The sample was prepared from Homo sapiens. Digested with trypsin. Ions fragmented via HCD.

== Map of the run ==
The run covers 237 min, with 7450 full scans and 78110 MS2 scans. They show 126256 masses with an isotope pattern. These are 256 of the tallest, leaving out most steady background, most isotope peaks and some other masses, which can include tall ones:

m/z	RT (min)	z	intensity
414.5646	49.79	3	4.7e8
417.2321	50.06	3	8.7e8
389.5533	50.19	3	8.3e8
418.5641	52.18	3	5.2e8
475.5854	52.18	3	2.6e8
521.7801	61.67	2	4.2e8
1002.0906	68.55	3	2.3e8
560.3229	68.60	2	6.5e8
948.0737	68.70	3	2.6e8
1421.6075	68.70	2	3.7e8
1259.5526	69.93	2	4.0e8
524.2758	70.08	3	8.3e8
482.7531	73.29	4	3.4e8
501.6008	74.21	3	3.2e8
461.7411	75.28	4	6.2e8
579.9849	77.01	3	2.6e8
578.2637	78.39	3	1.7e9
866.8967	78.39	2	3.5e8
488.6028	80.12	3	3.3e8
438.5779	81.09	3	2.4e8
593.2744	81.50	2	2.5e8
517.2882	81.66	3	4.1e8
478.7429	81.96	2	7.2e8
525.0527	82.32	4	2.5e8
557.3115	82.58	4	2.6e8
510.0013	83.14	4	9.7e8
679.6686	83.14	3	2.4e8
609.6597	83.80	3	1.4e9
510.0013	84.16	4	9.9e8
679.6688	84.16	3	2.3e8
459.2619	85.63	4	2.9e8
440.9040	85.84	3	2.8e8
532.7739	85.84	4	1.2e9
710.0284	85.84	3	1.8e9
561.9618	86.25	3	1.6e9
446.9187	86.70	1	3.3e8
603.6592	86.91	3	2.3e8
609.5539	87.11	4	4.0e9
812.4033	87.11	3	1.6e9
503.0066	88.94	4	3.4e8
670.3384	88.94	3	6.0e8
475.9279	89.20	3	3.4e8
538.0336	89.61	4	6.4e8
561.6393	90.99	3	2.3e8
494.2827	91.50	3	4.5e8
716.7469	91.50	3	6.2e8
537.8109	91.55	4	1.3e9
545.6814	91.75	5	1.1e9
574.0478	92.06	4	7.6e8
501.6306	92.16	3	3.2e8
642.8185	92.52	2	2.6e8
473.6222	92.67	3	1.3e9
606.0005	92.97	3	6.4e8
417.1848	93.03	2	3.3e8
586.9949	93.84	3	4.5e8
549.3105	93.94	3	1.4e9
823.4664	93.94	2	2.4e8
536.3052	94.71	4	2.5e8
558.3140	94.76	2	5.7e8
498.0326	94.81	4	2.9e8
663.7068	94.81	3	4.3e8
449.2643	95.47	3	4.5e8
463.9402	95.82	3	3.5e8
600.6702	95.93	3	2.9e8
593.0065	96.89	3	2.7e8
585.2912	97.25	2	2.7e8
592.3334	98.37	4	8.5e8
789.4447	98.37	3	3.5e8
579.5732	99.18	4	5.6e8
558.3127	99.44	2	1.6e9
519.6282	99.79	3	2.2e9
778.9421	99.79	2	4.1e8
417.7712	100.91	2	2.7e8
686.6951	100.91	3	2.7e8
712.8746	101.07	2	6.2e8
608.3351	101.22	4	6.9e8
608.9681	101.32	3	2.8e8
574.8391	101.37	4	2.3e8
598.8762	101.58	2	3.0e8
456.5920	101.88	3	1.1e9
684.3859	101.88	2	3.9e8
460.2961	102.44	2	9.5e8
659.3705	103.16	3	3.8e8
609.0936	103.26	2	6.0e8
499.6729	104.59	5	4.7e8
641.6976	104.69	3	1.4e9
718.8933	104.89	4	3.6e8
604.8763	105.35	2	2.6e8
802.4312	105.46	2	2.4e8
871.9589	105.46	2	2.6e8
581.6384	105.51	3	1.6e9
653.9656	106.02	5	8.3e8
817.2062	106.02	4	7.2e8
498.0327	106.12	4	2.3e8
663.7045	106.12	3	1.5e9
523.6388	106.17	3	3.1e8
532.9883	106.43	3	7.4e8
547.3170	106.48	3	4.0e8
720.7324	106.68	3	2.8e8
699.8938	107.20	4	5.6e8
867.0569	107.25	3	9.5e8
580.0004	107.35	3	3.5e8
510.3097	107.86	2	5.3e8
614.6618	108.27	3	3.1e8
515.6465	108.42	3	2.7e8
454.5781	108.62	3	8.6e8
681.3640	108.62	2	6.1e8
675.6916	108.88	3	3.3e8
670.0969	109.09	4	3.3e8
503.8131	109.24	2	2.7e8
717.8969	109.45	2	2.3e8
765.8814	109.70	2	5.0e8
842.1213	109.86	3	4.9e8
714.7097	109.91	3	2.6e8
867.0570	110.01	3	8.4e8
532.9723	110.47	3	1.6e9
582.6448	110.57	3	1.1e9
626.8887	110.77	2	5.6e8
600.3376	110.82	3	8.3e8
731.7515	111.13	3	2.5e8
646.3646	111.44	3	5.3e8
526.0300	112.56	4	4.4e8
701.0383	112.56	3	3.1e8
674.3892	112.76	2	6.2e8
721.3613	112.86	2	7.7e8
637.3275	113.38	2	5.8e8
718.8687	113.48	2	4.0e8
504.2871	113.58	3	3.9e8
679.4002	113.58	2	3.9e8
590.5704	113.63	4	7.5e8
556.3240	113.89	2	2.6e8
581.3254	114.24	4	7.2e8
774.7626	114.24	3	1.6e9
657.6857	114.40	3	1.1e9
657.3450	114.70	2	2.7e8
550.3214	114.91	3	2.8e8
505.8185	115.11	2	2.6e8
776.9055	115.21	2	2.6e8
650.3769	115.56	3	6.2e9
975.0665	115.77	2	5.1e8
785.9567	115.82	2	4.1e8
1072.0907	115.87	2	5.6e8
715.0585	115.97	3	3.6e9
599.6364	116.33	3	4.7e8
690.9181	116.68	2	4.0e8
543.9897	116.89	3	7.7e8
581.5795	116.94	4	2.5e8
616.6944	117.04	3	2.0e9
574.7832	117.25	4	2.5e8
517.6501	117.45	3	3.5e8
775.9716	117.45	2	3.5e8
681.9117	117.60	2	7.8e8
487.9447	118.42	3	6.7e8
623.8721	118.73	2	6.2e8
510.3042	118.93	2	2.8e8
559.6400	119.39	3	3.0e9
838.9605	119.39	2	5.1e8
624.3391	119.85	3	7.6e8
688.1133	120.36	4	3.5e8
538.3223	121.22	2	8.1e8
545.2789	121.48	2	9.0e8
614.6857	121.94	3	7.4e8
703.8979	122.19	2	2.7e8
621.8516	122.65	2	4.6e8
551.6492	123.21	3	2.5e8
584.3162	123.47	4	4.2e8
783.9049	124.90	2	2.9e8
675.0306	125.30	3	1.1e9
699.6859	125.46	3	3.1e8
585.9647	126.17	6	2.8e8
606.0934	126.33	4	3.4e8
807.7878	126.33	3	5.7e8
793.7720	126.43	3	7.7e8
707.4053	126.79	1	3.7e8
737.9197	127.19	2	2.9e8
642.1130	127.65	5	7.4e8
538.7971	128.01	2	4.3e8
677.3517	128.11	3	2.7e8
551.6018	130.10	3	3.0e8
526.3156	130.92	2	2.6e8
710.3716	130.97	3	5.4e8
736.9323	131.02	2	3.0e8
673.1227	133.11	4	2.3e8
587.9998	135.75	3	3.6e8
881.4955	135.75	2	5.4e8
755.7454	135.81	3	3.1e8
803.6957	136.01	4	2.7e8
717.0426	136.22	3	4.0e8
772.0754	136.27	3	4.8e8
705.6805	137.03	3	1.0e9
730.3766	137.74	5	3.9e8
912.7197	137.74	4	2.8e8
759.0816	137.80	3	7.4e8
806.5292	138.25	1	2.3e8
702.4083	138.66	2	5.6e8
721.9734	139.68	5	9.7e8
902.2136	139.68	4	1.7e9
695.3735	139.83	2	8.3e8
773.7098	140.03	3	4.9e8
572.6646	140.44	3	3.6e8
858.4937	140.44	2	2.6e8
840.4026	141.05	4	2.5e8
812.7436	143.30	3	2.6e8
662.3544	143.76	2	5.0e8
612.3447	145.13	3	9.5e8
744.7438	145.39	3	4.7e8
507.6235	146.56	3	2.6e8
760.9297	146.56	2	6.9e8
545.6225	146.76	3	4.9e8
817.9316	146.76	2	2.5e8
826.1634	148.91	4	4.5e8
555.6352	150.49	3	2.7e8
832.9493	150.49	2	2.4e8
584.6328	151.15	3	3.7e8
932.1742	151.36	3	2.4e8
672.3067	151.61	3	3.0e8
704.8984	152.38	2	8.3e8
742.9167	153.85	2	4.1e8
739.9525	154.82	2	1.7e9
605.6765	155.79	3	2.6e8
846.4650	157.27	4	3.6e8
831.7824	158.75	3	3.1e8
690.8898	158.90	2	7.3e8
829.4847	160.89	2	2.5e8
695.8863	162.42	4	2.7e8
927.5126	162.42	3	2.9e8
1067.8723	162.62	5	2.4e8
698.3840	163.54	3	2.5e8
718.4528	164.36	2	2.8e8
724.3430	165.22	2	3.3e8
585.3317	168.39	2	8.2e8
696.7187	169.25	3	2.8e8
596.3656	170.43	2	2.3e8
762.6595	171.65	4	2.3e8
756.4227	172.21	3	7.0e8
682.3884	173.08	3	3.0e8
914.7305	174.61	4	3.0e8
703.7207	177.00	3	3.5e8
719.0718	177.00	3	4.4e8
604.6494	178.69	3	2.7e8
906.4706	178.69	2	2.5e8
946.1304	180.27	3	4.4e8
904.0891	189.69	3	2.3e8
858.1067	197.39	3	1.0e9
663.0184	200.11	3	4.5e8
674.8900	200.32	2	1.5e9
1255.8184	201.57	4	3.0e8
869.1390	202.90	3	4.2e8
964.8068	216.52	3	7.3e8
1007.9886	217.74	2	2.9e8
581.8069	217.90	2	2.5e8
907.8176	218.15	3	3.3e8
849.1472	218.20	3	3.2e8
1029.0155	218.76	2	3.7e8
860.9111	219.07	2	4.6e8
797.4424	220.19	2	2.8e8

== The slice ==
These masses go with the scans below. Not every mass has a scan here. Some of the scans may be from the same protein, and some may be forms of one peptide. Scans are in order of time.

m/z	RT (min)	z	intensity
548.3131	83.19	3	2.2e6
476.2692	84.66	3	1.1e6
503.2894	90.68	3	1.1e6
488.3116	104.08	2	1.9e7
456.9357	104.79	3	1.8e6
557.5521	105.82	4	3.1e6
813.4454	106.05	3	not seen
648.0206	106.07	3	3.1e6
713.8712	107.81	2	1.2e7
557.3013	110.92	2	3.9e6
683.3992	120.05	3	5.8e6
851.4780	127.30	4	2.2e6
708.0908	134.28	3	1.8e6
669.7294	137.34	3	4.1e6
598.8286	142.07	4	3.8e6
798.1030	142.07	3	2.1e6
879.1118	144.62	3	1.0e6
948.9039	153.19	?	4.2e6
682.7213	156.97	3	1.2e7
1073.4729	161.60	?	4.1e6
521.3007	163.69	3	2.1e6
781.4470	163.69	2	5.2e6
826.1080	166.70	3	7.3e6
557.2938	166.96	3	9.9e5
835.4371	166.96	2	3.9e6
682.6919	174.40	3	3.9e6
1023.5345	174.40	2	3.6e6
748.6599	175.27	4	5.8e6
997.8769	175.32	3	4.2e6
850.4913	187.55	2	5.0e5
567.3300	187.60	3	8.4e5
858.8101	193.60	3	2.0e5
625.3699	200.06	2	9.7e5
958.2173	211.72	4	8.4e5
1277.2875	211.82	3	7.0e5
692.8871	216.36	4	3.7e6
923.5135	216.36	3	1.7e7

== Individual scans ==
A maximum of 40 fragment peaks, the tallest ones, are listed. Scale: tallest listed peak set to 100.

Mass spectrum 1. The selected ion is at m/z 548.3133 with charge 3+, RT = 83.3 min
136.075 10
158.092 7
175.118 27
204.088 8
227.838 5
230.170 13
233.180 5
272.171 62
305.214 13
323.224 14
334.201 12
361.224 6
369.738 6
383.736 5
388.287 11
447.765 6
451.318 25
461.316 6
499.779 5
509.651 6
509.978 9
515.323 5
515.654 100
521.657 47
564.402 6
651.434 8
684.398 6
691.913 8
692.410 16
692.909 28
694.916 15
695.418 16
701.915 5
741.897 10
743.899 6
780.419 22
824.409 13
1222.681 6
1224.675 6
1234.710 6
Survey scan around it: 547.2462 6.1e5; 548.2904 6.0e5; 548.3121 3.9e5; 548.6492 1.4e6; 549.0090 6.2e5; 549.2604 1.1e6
Peptide matches:
  [+304.2071]-RHS[+79.9663]VQSIK[+304.2071] | confident
Protein: FH1/FH2 domain-containing protein 3 (FHOD3, Q2V2M9)
Ion assignments: parent-H3PO4+++ = 515.654, y1 = 451.318, whole tag = 305.214, b3-H3PO4++ = 334.201, y3 = 651.434, b1 = 461.316, y2 = 564.402, b5-H3PO4++ = 447.765, b4-H3PO4++ = 383.736

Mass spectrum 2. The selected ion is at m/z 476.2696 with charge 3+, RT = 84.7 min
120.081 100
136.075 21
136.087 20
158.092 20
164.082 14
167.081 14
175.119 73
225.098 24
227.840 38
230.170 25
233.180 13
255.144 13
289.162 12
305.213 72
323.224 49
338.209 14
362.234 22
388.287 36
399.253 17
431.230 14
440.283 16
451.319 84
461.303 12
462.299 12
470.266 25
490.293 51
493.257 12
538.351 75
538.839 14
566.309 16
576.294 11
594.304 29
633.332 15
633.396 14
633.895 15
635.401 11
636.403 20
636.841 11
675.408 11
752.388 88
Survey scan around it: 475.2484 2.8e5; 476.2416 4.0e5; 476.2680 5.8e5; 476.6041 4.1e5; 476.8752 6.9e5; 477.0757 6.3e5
Peptide matches:
  [+304.2071]-GQFDHSK[+304.2071] | confident
Protein: Isoform 3 of Ligand-dependent corepressor (LCOR, Q96JN0-3)
Ion assignments: immonium F = 120.081, b4 = 752.388, y1 = 451.319, y2 = 538.351, whole tag = 305.213, b2 = 490.293, parent-H2O+++ = 470.266, int. HS = 225.098, b1 = 362.234, y3++ = 338.209, a2 = 462.299, y3 = 675.408

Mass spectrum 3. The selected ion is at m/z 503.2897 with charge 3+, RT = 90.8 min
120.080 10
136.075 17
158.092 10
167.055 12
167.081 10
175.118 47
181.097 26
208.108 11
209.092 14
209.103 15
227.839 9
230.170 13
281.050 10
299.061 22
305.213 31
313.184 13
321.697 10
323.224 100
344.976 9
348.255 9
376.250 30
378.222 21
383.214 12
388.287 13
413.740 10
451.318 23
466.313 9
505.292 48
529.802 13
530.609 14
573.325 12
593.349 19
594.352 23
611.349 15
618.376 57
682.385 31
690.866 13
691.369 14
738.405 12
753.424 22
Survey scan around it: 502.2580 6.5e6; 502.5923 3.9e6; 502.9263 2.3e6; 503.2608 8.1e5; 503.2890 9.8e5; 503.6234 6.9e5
Peptide matches:
  [+304.2071]-AEIHAAC[+57.0215]K[+304.2071] | confident
Protein: Ribonuclease H1 (RNASEH1, O60930)
Ion assignments: b3 = 618.376, b2 = 505.292, whole tag = 305.213, y3 = 682.385, b1 = 376.250, y1 = 451.318, y4 = 753.424, b4++ = 378.222, y2 = 611.349, b5++ = 413.740, a1 = 348.255

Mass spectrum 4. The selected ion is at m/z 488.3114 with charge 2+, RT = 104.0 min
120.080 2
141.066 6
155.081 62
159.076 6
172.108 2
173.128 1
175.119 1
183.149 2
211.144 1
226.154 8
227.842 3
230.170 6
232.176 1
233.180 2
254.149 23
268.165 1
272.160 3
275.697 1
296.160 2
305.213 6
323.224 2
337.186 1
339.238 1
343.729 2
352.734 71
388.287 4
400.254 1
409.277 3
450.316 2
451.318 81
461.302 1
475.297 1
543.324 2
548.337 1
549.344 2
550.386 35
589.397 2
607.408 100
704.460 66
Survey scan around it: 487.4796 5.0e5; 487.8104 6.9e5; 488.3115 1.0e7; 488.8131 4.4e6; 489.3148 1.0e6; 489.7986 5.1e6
Peptide matches:
  ASLPGVK[+304.2071] | confident
Protein: Elongation factor 1-beta (EEF1B2, P24534)
Ion assignments: y3 = 607.408, y1 = 451.318, y4++ = 352.734, y4 = 704.460, int. PG = 155.081, y2 = 550.386, b3-H2O = 254.149, b2 = 159.076, whole tag = 305.213, b2-H2O = 141.066, y5++ = 409.277, b3 = 272.160, y3-H2O = 589.397, int. LP-CO = 183.149, int. LP = 211.144, int. LPG = 268.165

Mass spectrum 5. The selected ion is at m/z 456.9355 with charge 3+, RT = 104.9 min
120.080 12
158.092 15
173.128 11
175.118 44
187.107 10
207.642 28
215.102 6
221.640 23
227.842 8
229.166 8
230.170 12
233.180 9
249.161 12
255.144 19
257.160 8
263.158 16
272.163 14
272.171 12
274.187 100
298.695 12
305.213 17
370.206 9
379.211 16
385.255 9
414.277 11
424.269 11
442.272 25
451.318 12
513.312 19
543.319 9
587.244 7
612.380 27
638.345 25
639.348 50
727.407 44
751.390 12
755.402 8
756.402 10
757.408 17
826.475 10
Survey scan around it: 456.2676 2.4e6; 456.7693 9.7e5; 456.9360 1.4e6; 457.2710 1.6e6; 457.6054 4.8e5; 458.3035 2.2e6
Peptide matches:
  [+304.2071]-HTVDVQLPR | confident
Protein: Isoform 3 of Ligand-dependent corepressor (LCOR, Q96JN0-3)
Ion assignments: y1 = 175.118, y6 = 727.407, y5 = 612.380, b1 = 442.272, b1++ = 221.640, y4 = 513.312, y2-NH3 = 255.144, whole tag = 305.213, b4 = 757.408, b4++ = 379.211, b2-H2O++ = 263.158, y1-NH3 = 158.092, b2++ = 272.163, y2 = 272.171, a1 = 414.277, y7 = 826.475, int. VD-CO = 187.107, b4-H2O++ = 370.206, y3 = 385.255, b2 = 543.319, y4++ = 257.160, int. VD = 215.102

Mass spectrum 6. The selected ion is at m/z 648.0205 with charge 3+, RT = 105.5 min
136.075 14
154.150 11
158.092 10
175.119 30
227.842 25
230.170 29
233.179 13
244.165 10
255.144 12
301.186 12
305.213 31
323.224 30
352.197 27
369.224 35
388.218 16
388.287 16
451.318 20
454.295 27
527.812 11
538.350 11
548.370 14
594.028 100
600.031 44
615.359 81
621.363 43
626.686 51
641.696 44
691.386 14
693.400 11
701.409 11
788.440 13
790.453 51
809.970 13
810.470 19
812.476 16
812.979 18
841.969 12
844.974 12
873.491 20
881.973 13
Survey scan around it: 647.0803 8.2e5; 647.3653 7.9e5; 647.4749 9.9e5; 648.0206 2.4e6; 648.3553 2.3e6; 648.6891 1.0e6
Peptide matches:
  [+304.2071]-S[+79.9663]K[+304.2071]TM[+15.9949]PPQVPPR | possible
  [+304.2071]-SK[+304.2071]T[+79.9663]M[+15.9949]PPQVPPR | unlikely
Protein: Phosphatidylinositol 4-phosphate 3-kinase C2 domain-containing subunit beta (PIK3C2B, O00750)
Ion assignments (top candidate): parent-H3PO4+++ = 615.359, parent-CH4SO+++ = 626.686, y7 = 790.453, y3 = 369.224, whole tag = 305.213, y1 = 175.119, y3-NH3 = 352.197, b3-H3PO4++ = 454.295, y8-CH4SO = 873.491, y2-NH3 = 255.144, y6 = 693.400, b4-H3PO4++ = 527.812, y1-NH3 = 158.092

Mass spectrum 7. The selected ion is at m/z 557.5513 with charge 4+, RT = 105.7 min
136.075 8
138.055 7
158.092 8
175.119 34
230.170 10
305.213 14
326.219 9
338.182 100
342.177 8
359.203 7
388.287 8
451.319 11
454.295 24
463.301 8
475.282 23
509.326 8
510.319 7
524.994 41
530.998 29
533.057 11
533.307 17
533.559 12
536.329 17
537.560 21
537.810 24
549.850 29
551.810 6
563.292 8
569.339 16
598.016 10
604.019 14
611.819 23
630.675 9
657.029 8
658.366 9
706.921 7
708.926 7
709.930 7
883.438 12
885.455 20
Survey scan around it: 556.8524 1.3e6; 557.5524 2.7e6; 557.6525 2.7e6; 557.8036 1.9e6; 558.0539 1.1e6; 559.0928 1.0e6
Peptide matches:
  [+304.2071]-TK[+304.2071]S[+79.9663]PPQPPRPDYR | probable
  [+304.2071]-T[+79.9663]K[+304.2071]SPPQPPRPDYR | unlikely
Protein: SH2 domain-containing adapter protein B (SHB, Q15464)
Ion assignments (top candidate): y2 = 338.182, y1 = 175.119, b3-H3PO4++ = 454.295, y10++ = 611.819, parent-H3PO4++++ M+1 = 533.307, whole tag = 305.213, parent-H3PO4++++ M+2 = 533.559, y7-NH3 = 883.438, parent-H3PO4++++ = 533.057, b11+++ = 630.675, immonium Y = 136.075, y1-NH3 = 158.092, y9++ = 563.292, b4++ = 551.810

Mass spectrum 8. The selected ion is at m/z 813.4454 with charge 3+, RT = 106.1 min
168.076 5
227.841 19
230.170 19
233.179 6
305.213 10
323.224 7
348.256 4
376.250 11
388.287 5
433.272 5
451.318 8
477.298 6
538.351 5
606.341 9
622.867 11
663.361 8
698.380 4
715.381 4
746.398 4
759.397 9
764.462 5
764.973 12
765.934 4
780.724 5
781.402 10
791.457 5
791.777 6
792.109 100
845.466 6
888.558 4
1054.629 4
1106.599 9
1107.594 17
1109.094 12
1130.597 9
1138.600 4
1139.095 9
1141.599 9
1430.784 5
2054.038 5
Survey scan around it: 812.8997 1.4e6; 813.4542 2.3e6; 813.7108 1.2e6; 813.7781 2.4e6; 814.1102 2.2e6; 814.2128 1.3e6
Peptide matches:
  [+304.2071]-ATEGM[+15.9949]VVADK[+304.2071]NC[+57.0215]SK[+304.2071] | confident
Protein: Proteasome subunit beta type-7 (PSMB7, Q99436)
Ion assignments: parent-CH4SO+++ = 792.109, y5++ = 622.867, b1 = 376.250, whole tag = 305.213, b3 = 606.341, b9-CH4SO = 1130.597, b4 = 663.361, y1 = 451.318, b6-CH4SO = 845.466, b2 = 477.298, y7 = 1430.784, y2 = 538.351, b5-CH4SO = 746.398, a1 = 348.256, y3 = 698.380

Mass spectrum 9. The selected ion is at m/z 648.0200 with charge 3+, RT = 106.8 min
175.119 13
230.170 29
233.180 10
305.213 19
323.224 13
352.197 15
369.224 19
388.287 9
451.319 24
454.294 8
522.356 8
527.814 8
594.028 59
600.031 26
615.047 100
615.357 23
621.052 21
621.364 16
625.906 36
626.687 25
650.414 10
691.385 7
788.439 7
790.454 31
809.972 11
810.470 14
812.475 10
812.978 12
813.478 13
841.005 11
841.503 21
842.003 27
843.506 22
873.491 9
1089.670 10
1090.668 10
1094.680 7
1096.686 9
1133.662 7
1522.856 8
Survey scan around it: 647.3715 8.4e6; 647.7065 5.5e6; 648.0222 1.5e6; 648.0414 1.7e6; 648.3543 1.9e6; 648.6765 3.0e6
Peptide matches:
  [+304.2071]-S[+79.9663]K[+304.2071]TM[+15.9949]PPQVPPR | possible
  [+304.2071]-SK[+304.2071]T[+79.9663]M[+15.9949]PPQVPPR | unlikely
Protein: Phosphatidylinositol 4-phosphate 3-kinase C2 domain-containing subunit beta (PIK3C2B, O00750)
Ion assignments (top candidate): y7 = 790.454, parent-CH4SO+++ = 626.687, parent-H3PO4+++ = 615.357, whole tag = 305.213, y3 = 369.224, y3-NH3 = 352.197, y1 = 175.119, y8-CH4SO = 873.491, b3-H3PO4++ = 454.294, b4-H3PO4++ = 527.814

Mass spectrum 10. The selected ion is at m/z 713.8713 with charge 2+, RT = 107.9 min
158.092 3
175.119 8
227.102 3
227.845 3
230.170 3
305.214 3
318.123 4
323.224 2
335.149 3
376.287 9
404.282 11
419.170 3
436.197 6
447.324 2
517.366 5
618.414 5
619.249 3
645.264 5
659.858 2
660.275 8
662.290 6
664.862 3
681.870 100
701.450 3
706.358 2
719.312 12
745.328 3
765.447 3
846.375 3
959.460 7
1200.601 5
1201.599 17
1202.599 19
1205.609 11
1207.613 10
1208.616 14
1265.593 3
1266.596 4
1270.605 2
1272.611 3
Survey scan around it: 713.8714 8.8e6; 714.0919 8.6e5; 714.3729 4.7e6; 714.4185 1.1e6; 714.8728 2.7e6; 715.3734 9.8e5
Peptide matches:
  [+304.2071]-VLTM[+15.9949]PETC[+57.0215]R | confident
Protein: 26S proteasome non-ATPase regulatory subunit 1 (PSMD1, Q99460)
Ion assignments: parent-CH4SO++ = 681.870, b1 = 404.282, a1 = 376.287, y1 = 175.119, y8-CH4SO = 959.460, y5 = 662.290, y3 = 436.197, b3 = 618.414, y5-NH3 = 645.264, b2 = 517.366, y2-NH3 = 318.123, whole tag = 305.214, b4-CH4SO = 701.450, y3-NH3 = 419.170, y7-CH4SO = 846.375, b4 = 765.447, y6-CH4SO = 745.328, y1-NH3 = 158.092, y2 = 335.149

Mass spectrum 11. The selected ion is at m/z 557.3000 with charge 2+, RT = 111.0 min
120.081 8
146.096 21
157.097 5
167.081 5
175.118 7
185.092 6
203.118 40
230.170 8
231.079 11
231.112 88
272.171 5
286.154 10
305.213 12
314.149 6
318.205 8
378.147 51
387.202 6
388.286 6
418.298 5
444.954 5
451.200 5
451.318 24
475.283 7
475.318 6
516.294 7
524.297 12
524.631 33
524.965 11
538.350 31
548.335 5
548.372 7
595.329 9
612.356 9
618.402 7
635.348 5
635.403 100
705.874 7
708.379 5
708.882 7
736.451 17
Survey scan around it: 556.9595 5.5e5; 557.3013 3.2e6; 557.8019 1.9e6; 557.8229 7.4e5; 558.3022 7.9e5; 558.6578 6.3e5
Peptide matches:
  [+42.0106]-MGFGDLK[+304.2071] | probable
Protein: Elongation factor 1-beta (EEF1B2, P24534)
Ion assignments: b3 = 378.147, y1 = 451.318, y4 = 736.451, whole tag = 305.213, b2 = 231.079, immonium F = 120.081

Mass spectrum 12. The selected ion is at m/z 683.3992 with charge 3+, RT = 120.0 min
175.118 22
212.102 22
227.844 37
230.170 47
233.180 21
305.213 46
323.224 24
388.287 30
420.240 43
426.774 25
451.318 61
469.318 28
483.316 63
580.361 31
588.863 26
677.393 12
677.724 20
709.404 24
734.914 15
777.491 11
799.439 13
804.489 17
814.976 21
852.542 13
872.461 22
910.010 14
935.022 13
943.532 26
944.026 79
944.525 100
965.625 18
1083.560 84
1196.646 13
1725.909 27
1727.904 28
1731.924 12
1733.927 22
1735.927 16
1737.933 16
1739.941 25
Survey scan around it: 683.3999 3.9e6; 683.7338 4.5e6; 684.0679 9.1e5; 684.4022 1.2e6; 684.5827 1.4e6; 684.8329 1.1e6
Peptide matches:
  [+304.2071]-DK[+304.2071]LPNYEEK[+304.2071] | confident
Protein: Acireductone dioxygenase (ADI1, Q9BV57)
Ion assignments: y6 = 1083.560, b3++ = 483.316, y1 = 451.318, whole tag = 305.213, b1 = 420.240, y2 = 580.361, b5++ = 588.863, b2++ = 426.774, y3 = 709.404, y4 = 872.461, int. PN = 212.102, y8++ = 814.976, parent-NH3+++ = 677.724, b3 = 965.625, b7++ = 734.914, b2 = 852.542, b8++ = 799.439, y7 = 1196.646, parent-H2O+++ = 677.393

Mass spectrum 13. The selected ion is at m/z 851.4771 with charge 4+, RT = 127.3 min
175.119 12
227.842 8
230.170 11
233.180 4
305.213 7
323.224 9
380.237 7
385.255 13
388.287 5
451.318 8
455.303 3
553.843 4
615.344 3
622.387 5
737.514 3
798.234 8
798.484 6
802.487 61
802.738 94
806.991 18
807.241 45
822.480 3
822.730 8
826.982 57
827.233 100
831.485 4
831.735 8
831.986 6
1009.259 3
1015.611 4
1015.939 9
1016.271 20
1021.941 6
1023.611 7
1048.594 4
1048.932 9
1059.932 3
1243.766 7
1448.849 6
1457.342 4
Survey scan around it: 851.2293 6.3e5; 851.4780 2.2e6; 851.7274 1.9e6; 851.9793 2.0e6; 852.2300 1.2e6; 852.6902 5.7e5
Peptide matches:
  [+304.2071]-K[+304.2071]TAS[+79.9663]QLS[+79.9663]ENK[+304.2071]PVK[+304.2071]TEPLR | likely
  [+304.2071]-K[+304.2071]T[+79.9663]ASQLS[+79.9663]ENK[+304.2071]PVK[+304.2071]TEPLR | unlikely
Protein: NK-tumor recognition protein (NKTR, P30414)
Ion assignments (top candidate): parent-H3PO4++++ M+1 = 827.233, parent-H3PO4++++ = 826.982, y3 = 385.255, y1 = 175.119, y8 = 1243.766, whole tag = 305.213, y8++ = 622.387, b5-H3PO4++ = 553.843, b3++ = 455.303, b1 = 737.514, y5 = 615.344

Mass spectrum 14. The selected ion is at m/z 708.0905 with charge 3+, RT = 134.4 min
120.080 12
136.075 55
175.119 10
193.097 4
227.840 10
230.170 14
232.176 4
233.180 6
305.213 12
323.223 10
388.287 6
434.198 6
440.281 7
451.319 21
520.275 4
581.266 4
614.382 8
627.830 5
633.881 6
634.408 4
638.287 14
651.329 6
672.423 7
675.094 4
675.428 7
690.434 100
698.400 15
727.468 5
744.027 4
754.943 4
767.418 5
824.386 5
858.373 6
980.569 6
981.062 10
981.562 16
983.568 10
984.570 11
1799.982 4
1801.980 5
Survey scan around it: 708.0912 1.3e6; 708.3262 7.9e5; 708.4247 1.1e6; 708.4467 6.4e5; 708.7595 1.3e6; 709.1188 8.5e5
Peptide matches:
  [+304.2071]-K[+304.2071]ELSAEELYK[+304.2071] | probable
Protein: Eukaryotic translation initiation factor 4 gamma 3 (EIF4G3, O43432)
Ion assignments: immonium Y = 136.075, y1 = 451.319, b7++ = 698.400, whole tag = 305.213, y2 = 614.382, b6++ = 633.881, y3 = 727.468, b8++ = 754.943

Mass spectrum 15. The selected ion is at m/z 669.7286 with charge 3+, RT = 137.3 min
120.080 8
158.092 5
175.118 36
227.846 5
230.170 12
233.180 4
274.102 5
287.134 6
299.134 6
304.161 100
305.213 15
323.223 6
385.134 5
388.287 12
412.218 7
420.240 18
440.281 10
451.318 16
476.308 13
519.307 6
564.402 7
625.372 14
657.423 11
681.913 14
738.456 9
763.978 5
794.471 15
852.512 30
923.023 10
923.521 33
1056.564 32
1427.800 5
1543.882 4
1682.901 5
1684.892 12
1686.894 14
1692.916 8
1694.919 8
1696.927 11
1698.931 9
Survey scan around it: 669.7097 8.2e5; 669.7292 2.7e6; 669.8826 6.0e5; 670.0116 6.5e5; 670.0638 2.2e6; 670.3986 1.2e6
Peptide matches:
  [+304.2071]-DVK[+304.2071]PSNILLDER | confident
Protein: Dual specificity mitogen-activated protein kinase kinase 7 (MAP2K7, O14733)
Ion assignments: y2 = 304.161, y1 = 175.118, y9 = 1056.564, b10++ = 852.512, b1 = 420.240, y11++ = 794.471, whole tag = 305.213, b7++ = 681.913, b6++ = 625.372, b3++ = 476.308, b8++ = 738.456, int. PSNI = 412.218, y2-NH3 = 287.134, int. PSN = 299.134, b2 = 519.307, y1-NH3 = 158.092

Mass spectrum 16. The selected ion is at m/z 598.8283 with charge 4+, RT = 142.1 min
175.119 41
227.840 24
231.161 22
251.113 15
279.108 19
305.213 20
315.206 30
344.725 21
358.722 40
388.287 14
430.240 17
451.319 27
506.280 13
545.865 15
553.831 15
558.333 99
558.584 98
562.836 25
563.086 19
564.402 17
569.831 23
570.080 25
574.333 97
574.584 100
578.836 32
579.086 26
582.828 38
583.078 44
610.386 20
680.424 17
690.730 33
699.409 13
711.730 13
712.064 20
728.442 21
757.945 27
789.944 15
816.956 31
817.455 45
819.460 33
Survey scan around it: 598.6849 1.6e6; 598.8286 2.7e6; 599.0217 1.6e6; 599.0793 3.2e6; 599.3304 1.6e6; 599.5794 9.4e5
Peptide matches:
  [+304.2071]-RVSS[+79.9663]PM[+15.9949]DEVLASLK[+304.2071]R | possible
  [+304.2071]-RVS[+79.9663]SPM[+15.9949]DEVLASLK[+304.2071]R | unlikely
Protein: Junction-mediating and -regulatory protein (JMY, Q8N9B5)
Ion assignments (top candidate): parent-H3PO4++++ M+1 = 574.584, parent-H3PO4++++ = 574.333, parent-CH4SO++++ M+1 = 583.078, y1 = 175.119, b4-H3PO4++ = 358.722, parent-CH4SO++++ = 582.828, b3-H2O++ = 315.206, y11-CH4SO++ = 757.945, b1++ = 231.161, whole tag = 305.213, y8++ = 610.386, y7++ = 545.865, y11++ = 789.944

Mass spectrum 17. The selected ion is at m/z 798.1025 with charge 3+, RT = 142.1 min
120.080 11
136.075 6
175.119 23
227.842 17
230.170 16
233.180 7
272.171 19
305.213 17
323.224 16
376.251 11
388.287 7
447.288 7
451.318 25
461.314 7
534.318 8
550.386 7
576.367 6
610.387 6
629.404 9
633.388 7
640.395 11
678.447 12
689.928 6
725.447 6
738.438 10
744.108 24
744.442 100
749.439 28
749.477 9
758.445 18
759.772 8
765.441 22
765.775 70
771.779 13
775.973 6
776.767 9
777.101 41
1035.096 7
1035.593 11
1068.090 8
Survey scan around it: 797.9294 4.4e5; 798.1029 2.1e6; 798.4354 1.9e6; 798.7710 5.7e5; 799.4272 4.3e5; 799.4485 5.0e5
Peptide matches:
  [+304.2071]-RVS[+79.9663]SPM[+15.9949]DEVLASLK[+304.2071]R | possible
  [+304.2071]-RVSS[+79.9663]PM[+15.9949]DEVLASLK[+304.2071]R | possible
Protein: Junction-mediating and -regulatory protein (JMY, Q8N9B5)
Ion assignments (top candidate): y1 = 175.119, parent-H3PO4+++ = 765.441, whole tag = 305.213, parent-CH4SO+++ = 776.767, b3-H3PO4 = 629.404, b1 = 461.314, y8++ = 610.387

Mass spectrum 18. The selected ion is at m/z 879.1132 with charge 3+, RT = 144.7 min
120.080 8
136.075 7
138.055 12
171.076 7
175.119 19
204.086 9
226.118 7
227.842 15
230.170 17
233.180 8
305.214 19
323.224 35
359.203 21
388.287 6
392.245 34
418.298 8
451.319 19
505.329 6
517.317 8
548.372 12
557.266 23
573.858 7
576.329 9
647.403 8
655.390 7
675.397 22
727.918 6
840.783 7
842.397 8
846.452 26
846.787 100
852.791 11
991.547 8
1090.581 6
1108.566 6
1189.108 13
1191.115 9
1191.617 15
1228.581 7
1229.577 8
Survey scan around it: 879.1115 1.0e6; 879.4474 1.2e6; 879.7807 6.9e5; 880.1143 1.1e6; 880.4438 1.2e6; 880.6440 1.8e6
Peptide matches: none found

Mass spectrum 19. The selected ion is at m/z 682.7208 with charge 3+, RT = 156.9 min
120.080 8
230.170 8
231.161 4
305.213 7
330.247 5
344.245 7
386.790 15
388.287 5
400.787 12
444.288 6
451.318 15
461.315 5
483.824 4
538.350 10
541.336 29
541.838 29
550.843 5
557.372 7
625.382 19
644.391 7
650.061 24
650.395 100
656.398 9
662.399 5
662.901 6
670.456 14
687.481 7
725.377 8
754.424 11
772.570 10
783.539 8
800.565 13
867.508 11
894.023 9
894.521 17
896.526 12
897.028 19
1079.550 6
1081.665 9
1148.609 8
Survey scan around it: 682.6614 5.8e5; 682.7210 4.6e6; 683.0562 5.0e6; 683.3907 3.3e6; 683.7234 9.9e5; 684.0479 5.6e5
Peptide matches:
  [+304.2071]-RILIPS[+79.9663]DIESSK[+304.2071] | confident
Protein: NK-tumor recognition protein (NKTR, P30414)
Ion assignments: b7-H3PO4++ M+1 = 541.838, b7-H3PO4++ = 541.336, parent-H3PO4+++ = 650.061, y3 = 625.382, y1 = 451.318, b3-NH3 = 670.456, b4 = 800.565, b4++ = 400.787, y5 = 867.508, y4 = 754.424, y2 = 538.350, a4 = 772.570, b7-H3PO4 = 1081.665, y8-H3PO4 = 1148.609, b4-NH3 = 783.539, whole tag = 305.213, b2-NH3 = 557.372, b3++ = 344.245, b3 = 687.481, b9-H3PO4++ M+1 = 662.901, b1 = 461.315, b9-H3PO4++ = 662.399, b1++ = 231.161, b6-H3PO4++ = 483.824

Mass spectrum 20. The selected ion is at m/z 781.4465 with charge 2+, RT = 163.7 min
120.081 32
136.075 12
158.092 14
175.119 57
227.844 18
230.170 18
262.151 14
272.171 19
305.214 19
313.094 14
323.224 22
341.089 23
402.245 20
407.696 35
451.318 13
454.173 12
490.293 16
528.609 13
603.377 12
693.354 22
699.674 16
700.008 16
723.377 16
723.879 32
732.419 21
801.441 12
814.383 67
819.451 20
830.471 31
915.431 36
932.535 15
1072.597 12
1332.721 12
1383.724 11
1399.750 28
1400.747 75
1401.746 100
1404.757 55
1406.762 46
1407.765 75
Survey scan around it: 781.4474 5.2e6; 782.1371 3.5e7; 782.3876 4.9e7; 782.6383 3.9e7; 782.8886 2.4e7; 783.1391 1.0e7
Peptide matches:
  [+304.2071]-GQLESIVENIR | confident
Protein: ATP-dependent 6-phosphofructokinase, liver type (PFKL, P17858)
Ion assignments: y1 = 175.119, y7 = 830.471, b4 = 732.419, b5 = 819.451, y3 = 402.245, whole tag = 305.214, b2 = 490.293, b6 = 932.535, y1-NH3 = 158.092, b5-H2O = 801.441, y9 = 1072.597, b3 = 603.377

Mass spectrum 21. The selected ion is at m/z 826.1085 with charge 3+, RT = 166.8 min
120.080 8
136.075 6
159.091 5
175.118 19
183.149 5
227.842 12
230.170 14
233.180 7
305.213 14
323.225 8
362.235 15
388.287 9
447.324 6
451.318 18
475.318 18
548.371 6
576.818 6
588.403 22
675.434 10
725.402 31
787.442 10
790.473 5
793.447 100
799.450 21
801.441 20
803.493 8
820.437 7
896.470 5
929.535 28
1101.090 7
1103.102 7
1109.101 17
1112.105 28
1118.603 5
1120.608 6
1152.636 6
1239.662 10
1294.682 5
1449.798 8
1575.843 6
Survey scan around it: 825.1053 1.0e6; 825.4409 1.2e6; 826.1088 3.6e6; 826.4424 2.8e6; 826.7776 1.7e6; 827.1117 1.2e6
Peptide matches:
  [+304.2071]-GLLSQGS[+79.9663]PLSWEETK[+304.2071]R | confident
Protein: Glutamate--cysteine ligase catalytic subunit (GCLC, P48506)
Ion assignments: parent-H3PO4+++ = 793.447, y9++ = 725.402, b7-H3PO4 = 929.535, b3 = 588.403, y1 = 175.118, b2 = 475.318, b1 = 362.235, whole tag = 305.213, b4 = 675.434, y7 = 1239.662, b5 = 803.493, y9 = 1449.798, parent-NH3+++ = 820.437, a2 = 447.324, y11-H3PO4 = 1575.843, y6++ = 576.818, y6 = 1152.636, immonium W = 159.091

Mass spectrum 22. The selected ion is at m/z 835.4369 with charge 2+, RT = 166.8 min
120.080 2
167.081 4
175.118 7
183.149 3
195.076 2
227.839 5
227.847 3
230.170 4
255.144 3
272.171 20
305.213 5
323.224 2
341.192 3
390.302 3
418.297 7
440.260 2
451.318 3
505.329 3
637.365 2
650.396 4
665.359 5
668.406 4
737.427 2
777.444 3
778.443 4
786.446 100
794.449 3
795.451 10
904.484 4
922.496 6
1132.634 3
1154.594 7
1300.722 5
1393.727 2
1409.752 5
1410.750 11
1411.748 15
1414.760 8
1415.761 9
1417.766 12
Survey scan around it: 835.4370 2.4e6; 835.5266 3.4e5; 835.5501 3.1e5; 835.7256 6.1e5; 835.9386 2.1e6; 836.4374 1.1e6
Peptide matches:
  [+304.2071]-LSC[+57.0215]IGSPIVS[+79.9663]PR | confident
Protein: F-box only protein 5 (FBXO5, Q9UKT4)
Ion assignments: parent-H3PO4++ = 786.446, y2 = 272.171, y11-H3PO4 = 1154.594, y1 = 175.118, b1 = 418.297, b6 = 922.496, b10-H3PO4 = 1300.722, b3 = 665.359, whole tag = 305.213, y6-H3PO4 = 650.396, b4 = 778.443, b6-H2O = 904.484, b8 = 1132.634, y8-H3PO4 = 794.449, b2 = 505.329, a1 = 390.302, y2-NH3 = 255.144, y3-H3PO4 = 341.192, y4-H3PO4 = 440.260, y7-H3PO4 = 737.427, a3 = 637.365

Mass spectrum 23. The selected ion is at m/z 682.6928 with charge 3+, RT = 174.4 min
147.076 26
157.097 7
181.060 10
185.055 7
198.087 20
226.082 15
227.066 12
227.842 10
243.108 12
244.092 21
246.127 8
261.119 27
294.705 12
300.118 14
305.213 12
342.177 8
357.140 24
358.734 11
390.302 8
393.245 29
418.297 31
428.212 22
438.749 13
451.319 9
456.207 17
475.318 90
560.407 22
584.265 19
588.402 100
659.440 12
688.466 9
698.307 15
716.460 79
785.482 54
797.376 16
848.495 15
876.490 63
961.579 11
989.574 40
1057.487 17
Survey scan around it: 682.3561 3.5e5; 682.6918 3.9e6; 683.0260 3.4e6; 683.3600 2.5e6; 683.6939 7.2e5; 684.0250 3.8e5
Peptide matches:
  [+304.2071]-LGLQC[+57.0215]LPSDGVQNVNQ | confident
Protein: Reduced folate transporter (SLC19A1, P41440)
Ion assignments: b3 = 588.402, b2 = 475.318, b4 = 716.460, b5 = 876.490, b6 = 989.574, b1 = 418.297, y2 = 261.119, y1 = 147.076, int. PSDG = 357.140, a3 = 560.407, y2-NH3 = 244.092, int. PSDGVQ = 584.265, int. PSDGV = 456.207, y10 = 1057.487, a5 = 848.495, int. PSD = 300.118, y2-H2O = 243.108, whole tag = 305.213, a6 = 961.579, a4 = 688.466, y3-H2O = 342.177, a1 = 390.302, int. GV = 157.097

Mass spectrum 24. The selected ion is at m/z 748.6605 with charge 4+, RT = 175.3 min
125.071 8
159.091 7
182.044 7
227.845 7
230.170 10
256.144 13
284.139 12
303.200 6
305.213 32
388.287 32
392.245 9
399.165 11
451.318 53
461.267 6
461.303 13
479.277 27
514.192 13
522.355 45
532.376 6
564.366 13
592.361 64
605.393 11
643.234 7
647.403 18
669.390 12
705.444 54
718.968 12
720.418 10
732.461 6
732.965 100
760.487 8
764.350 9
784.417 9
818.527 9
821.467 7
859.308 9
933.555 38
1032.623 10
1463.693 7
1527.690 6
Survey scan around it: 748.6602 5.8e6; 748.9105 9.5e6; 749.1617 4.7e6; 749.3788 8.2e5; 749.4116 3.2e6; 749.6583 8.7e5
Peptide matches:
  [+304.2071]-SSILLDVK[+304.2071]PWDDETDM[+15.9949]AK[+304.2071] | confident
Protein: Elongation factor 1-beta (EEF1B2, P24534)
Ion assignments: b8++ = 732.965, b3 = 592.361, b4 = 705.444, y1 = 451.318, y2 = 522.355, b6 = 933.555, whole tag = 305.213, b2 = 479.277, int. DVK[+304.2071] = 647.403, int. PWDD = 514.192, int. PW-CO = 256.144, a3 = 564.366, int. PW = 284.139, y3 = 669.390, y3-CH4SO = 605.393, int. PWD = 399.165, b7 = 1032.623, y4-CH4SO = 720.418, b5 = 818.527, b1 = 392.245, y10++ = 764.350, y4 = 784.417, int. LDVK[+304.2071] = 760.487, y10-CH4SO = 1463.693, y5-CH4SO = 821.467, int. PWDDE = 643.234, immonium W = 159.091, int. VK[+304.2071] = 532.376, y10 = 1527.690, b2-H2O = 461.267

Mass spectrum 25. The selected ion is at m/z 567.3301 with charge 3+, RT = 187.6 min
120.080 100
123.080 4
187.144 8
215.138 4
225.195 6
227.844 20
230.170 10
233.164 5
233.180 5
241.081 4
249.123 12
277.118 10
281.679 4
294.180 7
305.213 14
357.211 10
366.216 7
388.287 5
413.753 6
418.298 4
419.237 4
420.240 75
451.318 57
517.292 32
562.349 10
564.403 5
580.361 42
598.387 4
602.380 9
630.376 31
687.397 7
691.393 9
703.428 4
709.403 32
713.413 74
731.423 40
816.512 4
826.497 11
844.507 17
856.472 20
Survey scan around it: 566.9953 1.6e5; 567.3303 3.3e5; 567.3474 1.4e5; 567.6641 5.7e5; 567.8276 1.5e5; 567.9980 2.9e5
Peptide matches:
  [+304.2071]-DPLTLFEEK[+304.2071] | confident
Protein: Glutamate--cysteine ligase catalytic subunit (GCLC, P48506)
Ion assignments: immonium F = 120.080, b1 = 420.240, b4-H2O = 713.413, y1 = 451.318, y2 = 580.361, b4 = 731.423, b2 = 517.292, y3 = 709.403, b3 = 630.376, y4 = 856.472, b5 = 844.507, whole tag = 305.213, int. FE-CO = 249.123, b5-H2O = 826.497, int. FE = 277.118, y2-H2O = 562.349, a3 = 602.380, y3-H2O = 691.393, int. LT-CO = 187.144, int. LT = 215.138, a5 = 816.512, y2-H2O++ = 281.679, a4 = 703.428

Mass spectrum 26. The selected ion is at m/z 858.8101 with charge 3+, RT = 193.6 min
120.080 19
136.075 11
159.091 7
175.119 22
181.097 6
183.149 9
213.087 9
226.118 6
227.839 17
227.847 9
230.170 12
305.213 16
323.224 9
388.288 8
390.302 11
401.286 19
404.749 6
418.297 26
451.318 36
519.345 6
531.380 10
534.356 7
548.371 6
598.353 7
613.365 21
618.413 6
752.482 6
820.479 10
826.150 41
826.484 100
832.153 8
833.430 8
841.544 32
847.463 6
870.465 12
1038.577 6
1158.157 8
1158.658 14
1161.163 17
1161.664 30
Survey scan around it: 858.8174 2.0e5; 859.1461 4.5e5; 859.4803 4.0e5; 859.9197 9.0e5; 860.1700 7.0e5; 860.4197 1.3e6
Peptide matches:
  [+304.2071]-LLLAS[+79.9663]FK[+304.2071]NEGAEPDLIR | probable
Protein: Syntaxin-8 (STX8, Q9UNK0)
Ion assignments: parent-H3PO4+++ M+1 = 826.484, parent-H3PO4+++ = 826.150, b1 = 418.297, y1 = 175.119, y5 = 613.365, y3 = 401.286, immonium F = 120.080, whole tag = 305.213, y8 = 870.465, a1 = 390.302, b2 = 531.380, b14-H3PO4++ = 1038.577

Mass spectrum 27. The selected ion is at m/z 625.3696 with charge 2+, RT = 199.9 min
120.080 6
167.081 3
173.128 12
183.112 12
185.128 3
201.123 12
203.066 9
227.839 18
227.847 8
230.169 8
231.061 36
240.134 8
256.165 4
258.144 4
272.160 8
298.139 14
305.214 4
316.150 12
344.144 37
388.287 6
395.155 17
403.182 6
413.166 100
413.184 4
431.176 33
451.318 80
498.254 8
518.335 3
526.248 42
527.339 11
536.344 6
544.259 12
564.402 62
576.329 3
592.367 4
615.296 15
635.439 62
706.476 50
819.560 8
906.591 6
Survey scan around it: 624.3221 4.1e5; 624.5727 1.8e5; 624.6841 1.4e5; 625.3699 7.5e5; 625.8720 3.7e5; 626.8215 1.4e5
Peptide matches: unassigned

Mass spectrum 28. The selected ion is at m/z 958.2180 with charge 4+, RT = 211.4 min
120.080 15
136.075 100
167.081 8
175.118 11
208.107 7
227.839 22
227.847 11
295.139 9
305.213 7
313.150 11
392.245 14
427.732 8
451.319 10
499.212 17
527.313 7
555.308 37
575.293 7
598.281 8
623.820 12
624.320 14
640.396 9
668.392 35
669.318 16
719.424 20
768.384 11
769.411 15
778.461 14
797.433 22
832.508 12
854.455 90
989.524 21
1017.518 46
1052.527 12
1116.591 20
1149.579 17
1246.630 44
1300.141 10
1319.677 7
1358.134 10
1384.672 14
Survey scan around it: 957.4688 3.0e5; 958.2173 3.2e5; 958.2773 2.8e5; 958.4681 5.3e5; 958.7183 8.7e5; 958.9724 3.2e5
Peptide matches:
  [+304.2071]-SYIEGYVPSQADVAVFEAVSS[+79.9663]PPPADLC[+57.0215]HALR | possible
  [+304.2071]-SYIEGYVPS[+79.9663]QADVAVFEAVSSPPPADLC[+57.0215]HALR | unlikely
  [+304.2071]-SYIEGYVPSQADVAVFEAVS[+79.9663]SPPPADLC[+57.0215]HALR | unlikely
Protein: Elongation factor 1-beta (EEF1B2, P24534)
Ion assignments (top candidate): immonium Y = 136.075, b5 = 854.455, b6 = 1017.518, y11 = 1246.630, b2 = 555.308, b3 = 668.392, b4 = 797.433, a6 = 989.524, b7 = 1116.591, int. PSQAD = 499.212, y10 = 1149.579, y6 = 769.411, immonium F = 120.080, y11++ M+1 = 624.320, b1 = 392.245, y11++ = 623.820, y9 = 1052.527, y1 = 175.118, int. PSQ = 313.150, int. PSQ-H2O = 295.139, a3 = 640.396, int. PSQADV = 598.281, whole tag = 305.213, y10++ = 575.293, a2 = 527.313

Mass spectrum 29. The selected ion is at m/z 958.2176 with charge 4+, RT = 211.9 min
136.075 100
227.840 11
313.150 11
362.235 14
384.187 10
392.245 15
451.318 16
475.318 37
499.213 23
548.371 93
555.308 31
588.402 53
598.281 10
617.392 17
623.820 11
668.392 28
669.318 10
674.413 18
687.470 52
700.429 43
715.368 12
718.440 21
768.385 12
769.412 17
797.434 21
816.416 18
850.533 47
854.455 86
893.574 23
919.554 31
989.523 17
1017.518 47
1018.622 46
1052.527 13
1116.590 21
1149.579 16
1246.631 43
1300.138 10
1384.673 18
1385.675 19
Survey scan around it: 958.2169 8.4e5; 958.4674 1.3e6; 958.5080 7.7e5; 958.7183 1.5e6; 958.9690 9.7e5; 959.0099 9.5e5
Peptide matches:
  [+304.2071]-SYIEGYVPSQADVAVFEAVSS[+79.9663]PPPADLC[+57.0215]HALR | possible
  [+304.2071]-SYIEGYVPS[+79.9663]QADVAVFEAVSSPPPADLC[+57.0215]HALR | unlikely
  [+304.2071]-SYIEGYVPSQADVAVFEAVS[+79.9663]SPPPADLC[+57.0215]HALR | unlikely
Protein: Elongation factor 1-beta (EEF1B2, P24534)
Ion assignments (top candidate): immonium Y = 136.075, b5 = 854.455, b6 = 1017.518, y11 = 1246.631, b2 = 555.308, b3 = 668.392, int. PSQAD = 499.213, b4 = 797.434, b7 = 1116.590, y6 = 769.412, a6 = 989.523, y10 = 1149.579, b1 = 392.245, y9 = 1052.527, y11++ = 623.820, int. PSQ = 313.150, int. PSQADV = 598.281, int. PSQA = 384.187

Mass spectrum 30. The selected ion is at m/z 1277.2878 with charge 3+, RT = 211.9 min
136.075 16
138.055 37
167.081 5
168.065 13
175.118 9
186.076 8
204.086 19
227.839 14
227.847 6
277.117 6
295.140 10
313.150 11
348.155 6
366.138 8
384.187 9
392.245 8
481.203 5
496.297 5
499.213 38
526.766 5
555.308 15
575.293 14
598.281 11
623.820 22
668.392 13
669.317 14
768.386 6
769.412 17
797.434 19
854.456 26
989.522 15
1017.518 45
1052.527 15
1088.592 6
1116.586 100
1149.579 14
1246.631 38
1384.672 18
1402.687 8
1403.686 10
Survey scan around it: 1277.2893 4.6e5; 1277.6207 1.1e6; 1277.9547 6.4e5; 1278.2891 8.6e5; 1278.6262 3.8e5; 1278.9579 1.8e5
Peptide matches:
  [+304.2071]-SYIEGYVPSQADVAVFEAVSS[+79.9663]PPPADLC[+57.0215]HALR | likely
Protein: Elongation factor 1-beta (EEF1B2, P24534), if the peptide is right
Ion assignments: b7 = 1116.586, b6 = 1017.518, y11 = 1246.631, int. PSQAD = 499.213, b5 = 854.456, y11++ = 623.820, b4 = 797.434, y6 = 769.412, immonium Y = 136.075, y9 = 1052.527, a6 = 989.522, b2 = 555.308, y10 = 1149.579, y10++ = 575.293, b3 = 668.392, int. PSQADV = 598.281, int. PSQ = 313.150, int. PSQ-H2O = 295.140, y13-H3PO4 M+1 = 1403.686, int. PSQA = 384.187, y1 = 175.118, b1 = 392.245, y13-H3PO4 = 1402.687, a7 = 1088.592, int. FE = 277.117, int. FEA = 348.155, y4 = 496.297, y9++ = 526.766

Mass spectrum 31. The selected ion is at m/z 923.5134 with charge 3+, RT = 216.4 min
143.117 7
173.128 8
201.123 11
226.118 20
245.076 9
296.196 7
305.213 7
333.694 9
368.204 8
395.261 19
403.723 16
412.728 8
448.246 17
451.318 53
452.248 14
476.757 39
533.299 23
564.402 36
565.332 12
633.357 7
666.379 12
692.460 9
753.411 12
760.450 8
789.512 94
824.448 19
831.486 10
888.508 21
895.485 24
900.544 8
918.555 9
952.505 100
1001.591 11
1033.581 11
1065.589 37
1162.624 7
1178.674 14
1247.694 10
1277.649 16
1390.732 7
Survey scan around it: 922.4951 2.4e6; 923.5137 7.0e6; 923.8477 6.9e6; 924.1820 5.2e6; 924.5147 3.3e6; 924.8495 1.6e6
Peptide matches:
  [+304.2071]-M[+15.9949]ITSAAGIISLLDEDEPQLK[+304.2071] | confident
Protein: 26S proteasome non-ATPase regulatory subunit 1 (PSMD1, Q99460)
Ion assignments: b7 = 952.505, y4 = 789.512, y1 = 451.318, b8 = 1065.589, y2 = 564.402, b6 = 895.485, b7-CH4SO = 888.508, int. PQ = 226.118, b5 = 824.448, y4++ = 395.261, y8 = 1277.649, b1 = 452.248, b9 = 1178.674, b3 = 666.379, b4 = 753.411, b2 = 565.332, int. IS = 201.123, b8-CH4SO = 1001.591, y6 = 1033.581, b10-H2O = 1247.694, b6-CH4SO = 831.486, y5 = 918.555, y3 = 692.460, int. DE = 245.076, y5-H2O = 900.544, b5-CH4SO = 760.450, int. IS-CO = 173.128, y9 = 1390.732, whole tag = 305.213, y7 = 1162.624

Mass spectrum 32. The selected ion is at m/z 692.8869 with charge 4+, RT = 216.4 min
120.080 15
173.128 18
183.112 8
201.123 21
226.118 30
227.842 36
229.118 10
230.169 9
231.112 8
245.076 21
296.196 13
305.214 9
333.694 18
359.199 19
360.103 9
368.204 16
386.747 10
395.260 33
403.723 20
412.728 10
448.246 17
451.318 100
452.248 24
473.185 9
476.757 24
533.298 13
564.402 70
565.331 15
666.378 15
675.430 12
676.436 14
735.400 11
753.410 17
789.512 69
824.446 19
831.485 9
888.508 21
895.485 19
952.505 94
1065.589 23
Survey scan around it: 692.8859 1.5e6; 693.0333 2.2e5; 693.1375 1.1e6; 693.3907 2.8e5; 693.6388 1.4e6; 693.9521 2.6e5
The same neutral mass as scan 31, at another charge and at about the same time. The peaks in common include that scan's b5, b6, b7, b8, y1, y2, y4 and y4++.
Peptide matches:
  [+304.2071]-M[+15.9949]ITSAAGIISLLDEDEPQLK[+304.2071] | confident
Protein: 26S proteasome non-ATPase regulatory subunit 1 (PSMD1, Q99460)
Ion assignments: y1 = 451.318, b7 = 952.505, y2 = 564.402, y4 = 789.512, y4++ = 395.260, int. PQ = 226.118, b1 = 452.248, b8 = 1065.589, b7-CH4SO = 888.508, int. DE = 245.076, int. IS = 201.123, b6 = 895.485, b5 = 824.446, int. IS-CO = 173.128, b4 = 753.410, b3 = 666.378, b2 = 565.331, y3-NH3 = 675.430, b4-H2O = 735.400, y4-NH3++ = 386.747, int. LD = 229.118, whole tag = 305.214, b6-CH4SO = 831.485, int. DED = 360.103, int. LDED = 473.185, int. IS-H2O = 183.112

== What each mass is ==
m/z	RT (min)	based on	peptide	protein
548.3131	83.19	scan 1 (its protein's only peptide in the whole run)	[+304.2071]-RHS[+79.9663]VQSIK[+304.2071]	FHOD3 (rests on one peptide)
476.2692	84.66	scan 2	[+304.2071]-GQFDHSK[+304.2071]	LCOR
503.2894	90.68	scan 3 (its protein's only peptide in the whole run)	[+304.2071]-AEIHAAC[+57.0215]K[+304.2071]	RNASEH1 (rests on one peptide)
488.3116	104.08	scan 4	ASLPGVK[+304.2071]	EEF1B2
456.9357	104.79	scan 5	[+304.2071]-HTVDVQLPR	LCOR
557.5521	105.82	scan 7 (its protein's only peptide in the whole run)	[+304.2071]-TK[+304.2071]S[+79.9663]PPQPPRPDYR (site uncertain)	SHB (rests on one peptide)
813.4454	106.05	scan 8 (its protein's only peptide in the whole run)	[+304.2071]-ATEGM[+15.9949]VVADK[+304.2071]NC[+57.0215]SK[+304.2071]	PSMB7 (rests on one peptide)
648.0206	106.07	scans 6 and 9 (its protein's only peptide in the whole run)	[+304.2071]-S[+79.9663]K[+304.2071]TM[+15.9949]PPQVPPR (site uncertain)	PIK3C2B (rests on one peptide)
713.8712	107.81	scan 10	[+304.2071]-VLTM[+15.9949]PETC[+57.0215]R	PSMD1
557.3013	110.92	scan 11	[+42.0106]-MGFGDLK[+304.2071]	EEF1B2
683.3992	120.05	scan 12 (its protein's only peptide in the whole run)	[+304.2071]-DK[+304.2071]LPNYEEK[+304.2071]	ADI1 (rests on one peptide)
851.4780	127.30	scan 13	[+304.2071]-K[+304.2071]TAS[+79.9663]QLS[+79.9663]ENK[+304.2071]PVK[+304.2071]TEPLR (site uncertain)	NKTR
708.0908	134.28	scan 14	[+304.2071]-K[+304.2071]ELSAEELYK[+304.2071]	EIF4G3
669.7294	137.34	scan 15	[+304.2071]-DVK[+304.2071]PSNILLDER	MAP2K7
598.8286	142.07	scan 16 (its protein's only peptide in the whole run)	[+304.2071]-RVSS[+79.9663]PM[+15.9949]DEVLASLK[+304.2071]R (site uncertain)	JMY (rests on one peptide)
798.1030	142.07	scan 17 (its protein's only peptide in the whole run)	[+304.2071]-RVS[+79.9663]SPM[+15.9949]DEVLASLK[+304.2071]R (site uncertain)	JMY (rests on one peptide)
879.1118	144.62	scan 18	no label	-
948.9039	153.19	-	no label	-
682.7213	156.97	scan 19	[+304.2071]-RILIPS[+79.9663]DIESSK[+304.2071]	NKTR
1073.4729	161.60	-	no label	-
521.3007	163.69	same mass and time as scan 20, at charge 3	[+304.2071]-GQLESIVENIR	PFKL
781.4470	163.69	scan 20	[+304.2071]-GQLESIVENIR	PFKL
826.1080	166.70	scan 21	[+304.2071]-GLLSQGS[+79.9663]PLSWEETK[+304.2071]R	GCLC
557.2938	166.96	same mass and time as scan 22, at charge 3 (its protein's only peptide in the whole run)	[+304.2071]-LSC[+57.0215]IGSPIVS[+79.9663]PR	FBXO5 (rests on one peptide)
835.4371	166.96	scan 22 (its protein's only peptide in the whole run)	[+304.2071]-LSC[+57.0215]IGSPIVS[+79.9663]PR	FBXO5 (rests on one peptide)
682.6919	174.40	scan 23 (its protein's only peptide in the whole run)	[+304.2071]-LGLQC[+57.0215]LPSDGVQNVNQ	SLC19A1 (rests on one peptide)
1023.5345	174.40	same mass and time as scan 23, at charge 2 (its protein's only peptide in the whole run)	[+304.2071]-LGLQC[+57.0215]LPSDGVQNVNQ	SLC19A1 (rests on one peptide)
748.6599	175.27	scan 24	[+304.2071]-SSILLDVK[+304.2071]PWDDETDM[+15.9949]AK[+304.2071]	EEF1B2
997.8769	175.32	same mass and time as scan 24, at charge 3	[+304.2071]-SSILLDVK[+304.2071]PWDDETDM[+15.9949]AK[+304.2071]	EEF1B2
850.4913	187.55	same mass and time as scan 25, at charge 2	[+304.2071]-DPLTLFEEK[+304.2071]	GCLC
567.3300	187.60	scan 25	[+304.2071]-DPLTLFEEK[+304.2071]	GCLC
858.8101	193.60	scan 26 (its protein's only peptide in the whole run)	[+304.2071]-LLLAS[+79.9663]FK[+304.2071]NEGAEPDLIR	STX8 (rests on one peptide)
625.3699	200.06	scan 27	no label	-
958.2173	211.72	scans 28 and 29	[+304.2071]-SYIEGYVPSQADVAVFEAVSS[+79.9663]PPPADLC[+57.0215]HALR (site uncertain)	EEF1B2
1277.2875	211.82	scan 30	[+304.2071]-SYIEGYVPSQADVAVFEAVSS[+79.9663]PPPADLC[+57.0215]HALR (uncertain)	EEF1B2, if the peptide is right
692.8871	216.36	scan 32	[+304.2071]-M[+15.9949]ITSAAGIISLLDEDEPQLK[+304.2071]	PSMD1
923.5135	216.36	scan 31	[+304.2071]-M[+15.9949]ITSAAGIISLLDEDEPQLK[+304.2071]	PSMD1

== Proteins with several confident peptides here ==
- Scans 2 and 5: 2 peptides of Isoform 3 of Ligand-dependent corepressor (LCOR, Q96JN0-3). These scans cover residues 414-420 and 553-561 of its 1557 residues.
- Scans 4, 11, 24, 28 and 29: 4 peptides of Elongation factor 1-beta (EEF1B2, P24534). These scans cover residues 1-7, 23-54, 67-73 and 140-157 of its 225 residues. Scan 30 may belong here too.
- Scans 10, 31 and 32: 2 peptides of 26S proteasome non-ATPase regulatory subunit 1 (PSMD1, Q99460). These scans cover residues 1-20 and 891-899 of its 953 residues.
- Scans 13 and 19: 2 peptides of NK-tumor recognition protein (NKTR, P30414). These scans cover residues 458-469 and 569-586 of its 1462 residues.
- Scans 21 and 25: 2 peptides of Glutamate--cysteine ligase catalytic subunit (GCLC, P48506). These scans cover residues 2-17 and 378-386 of its 637 residues.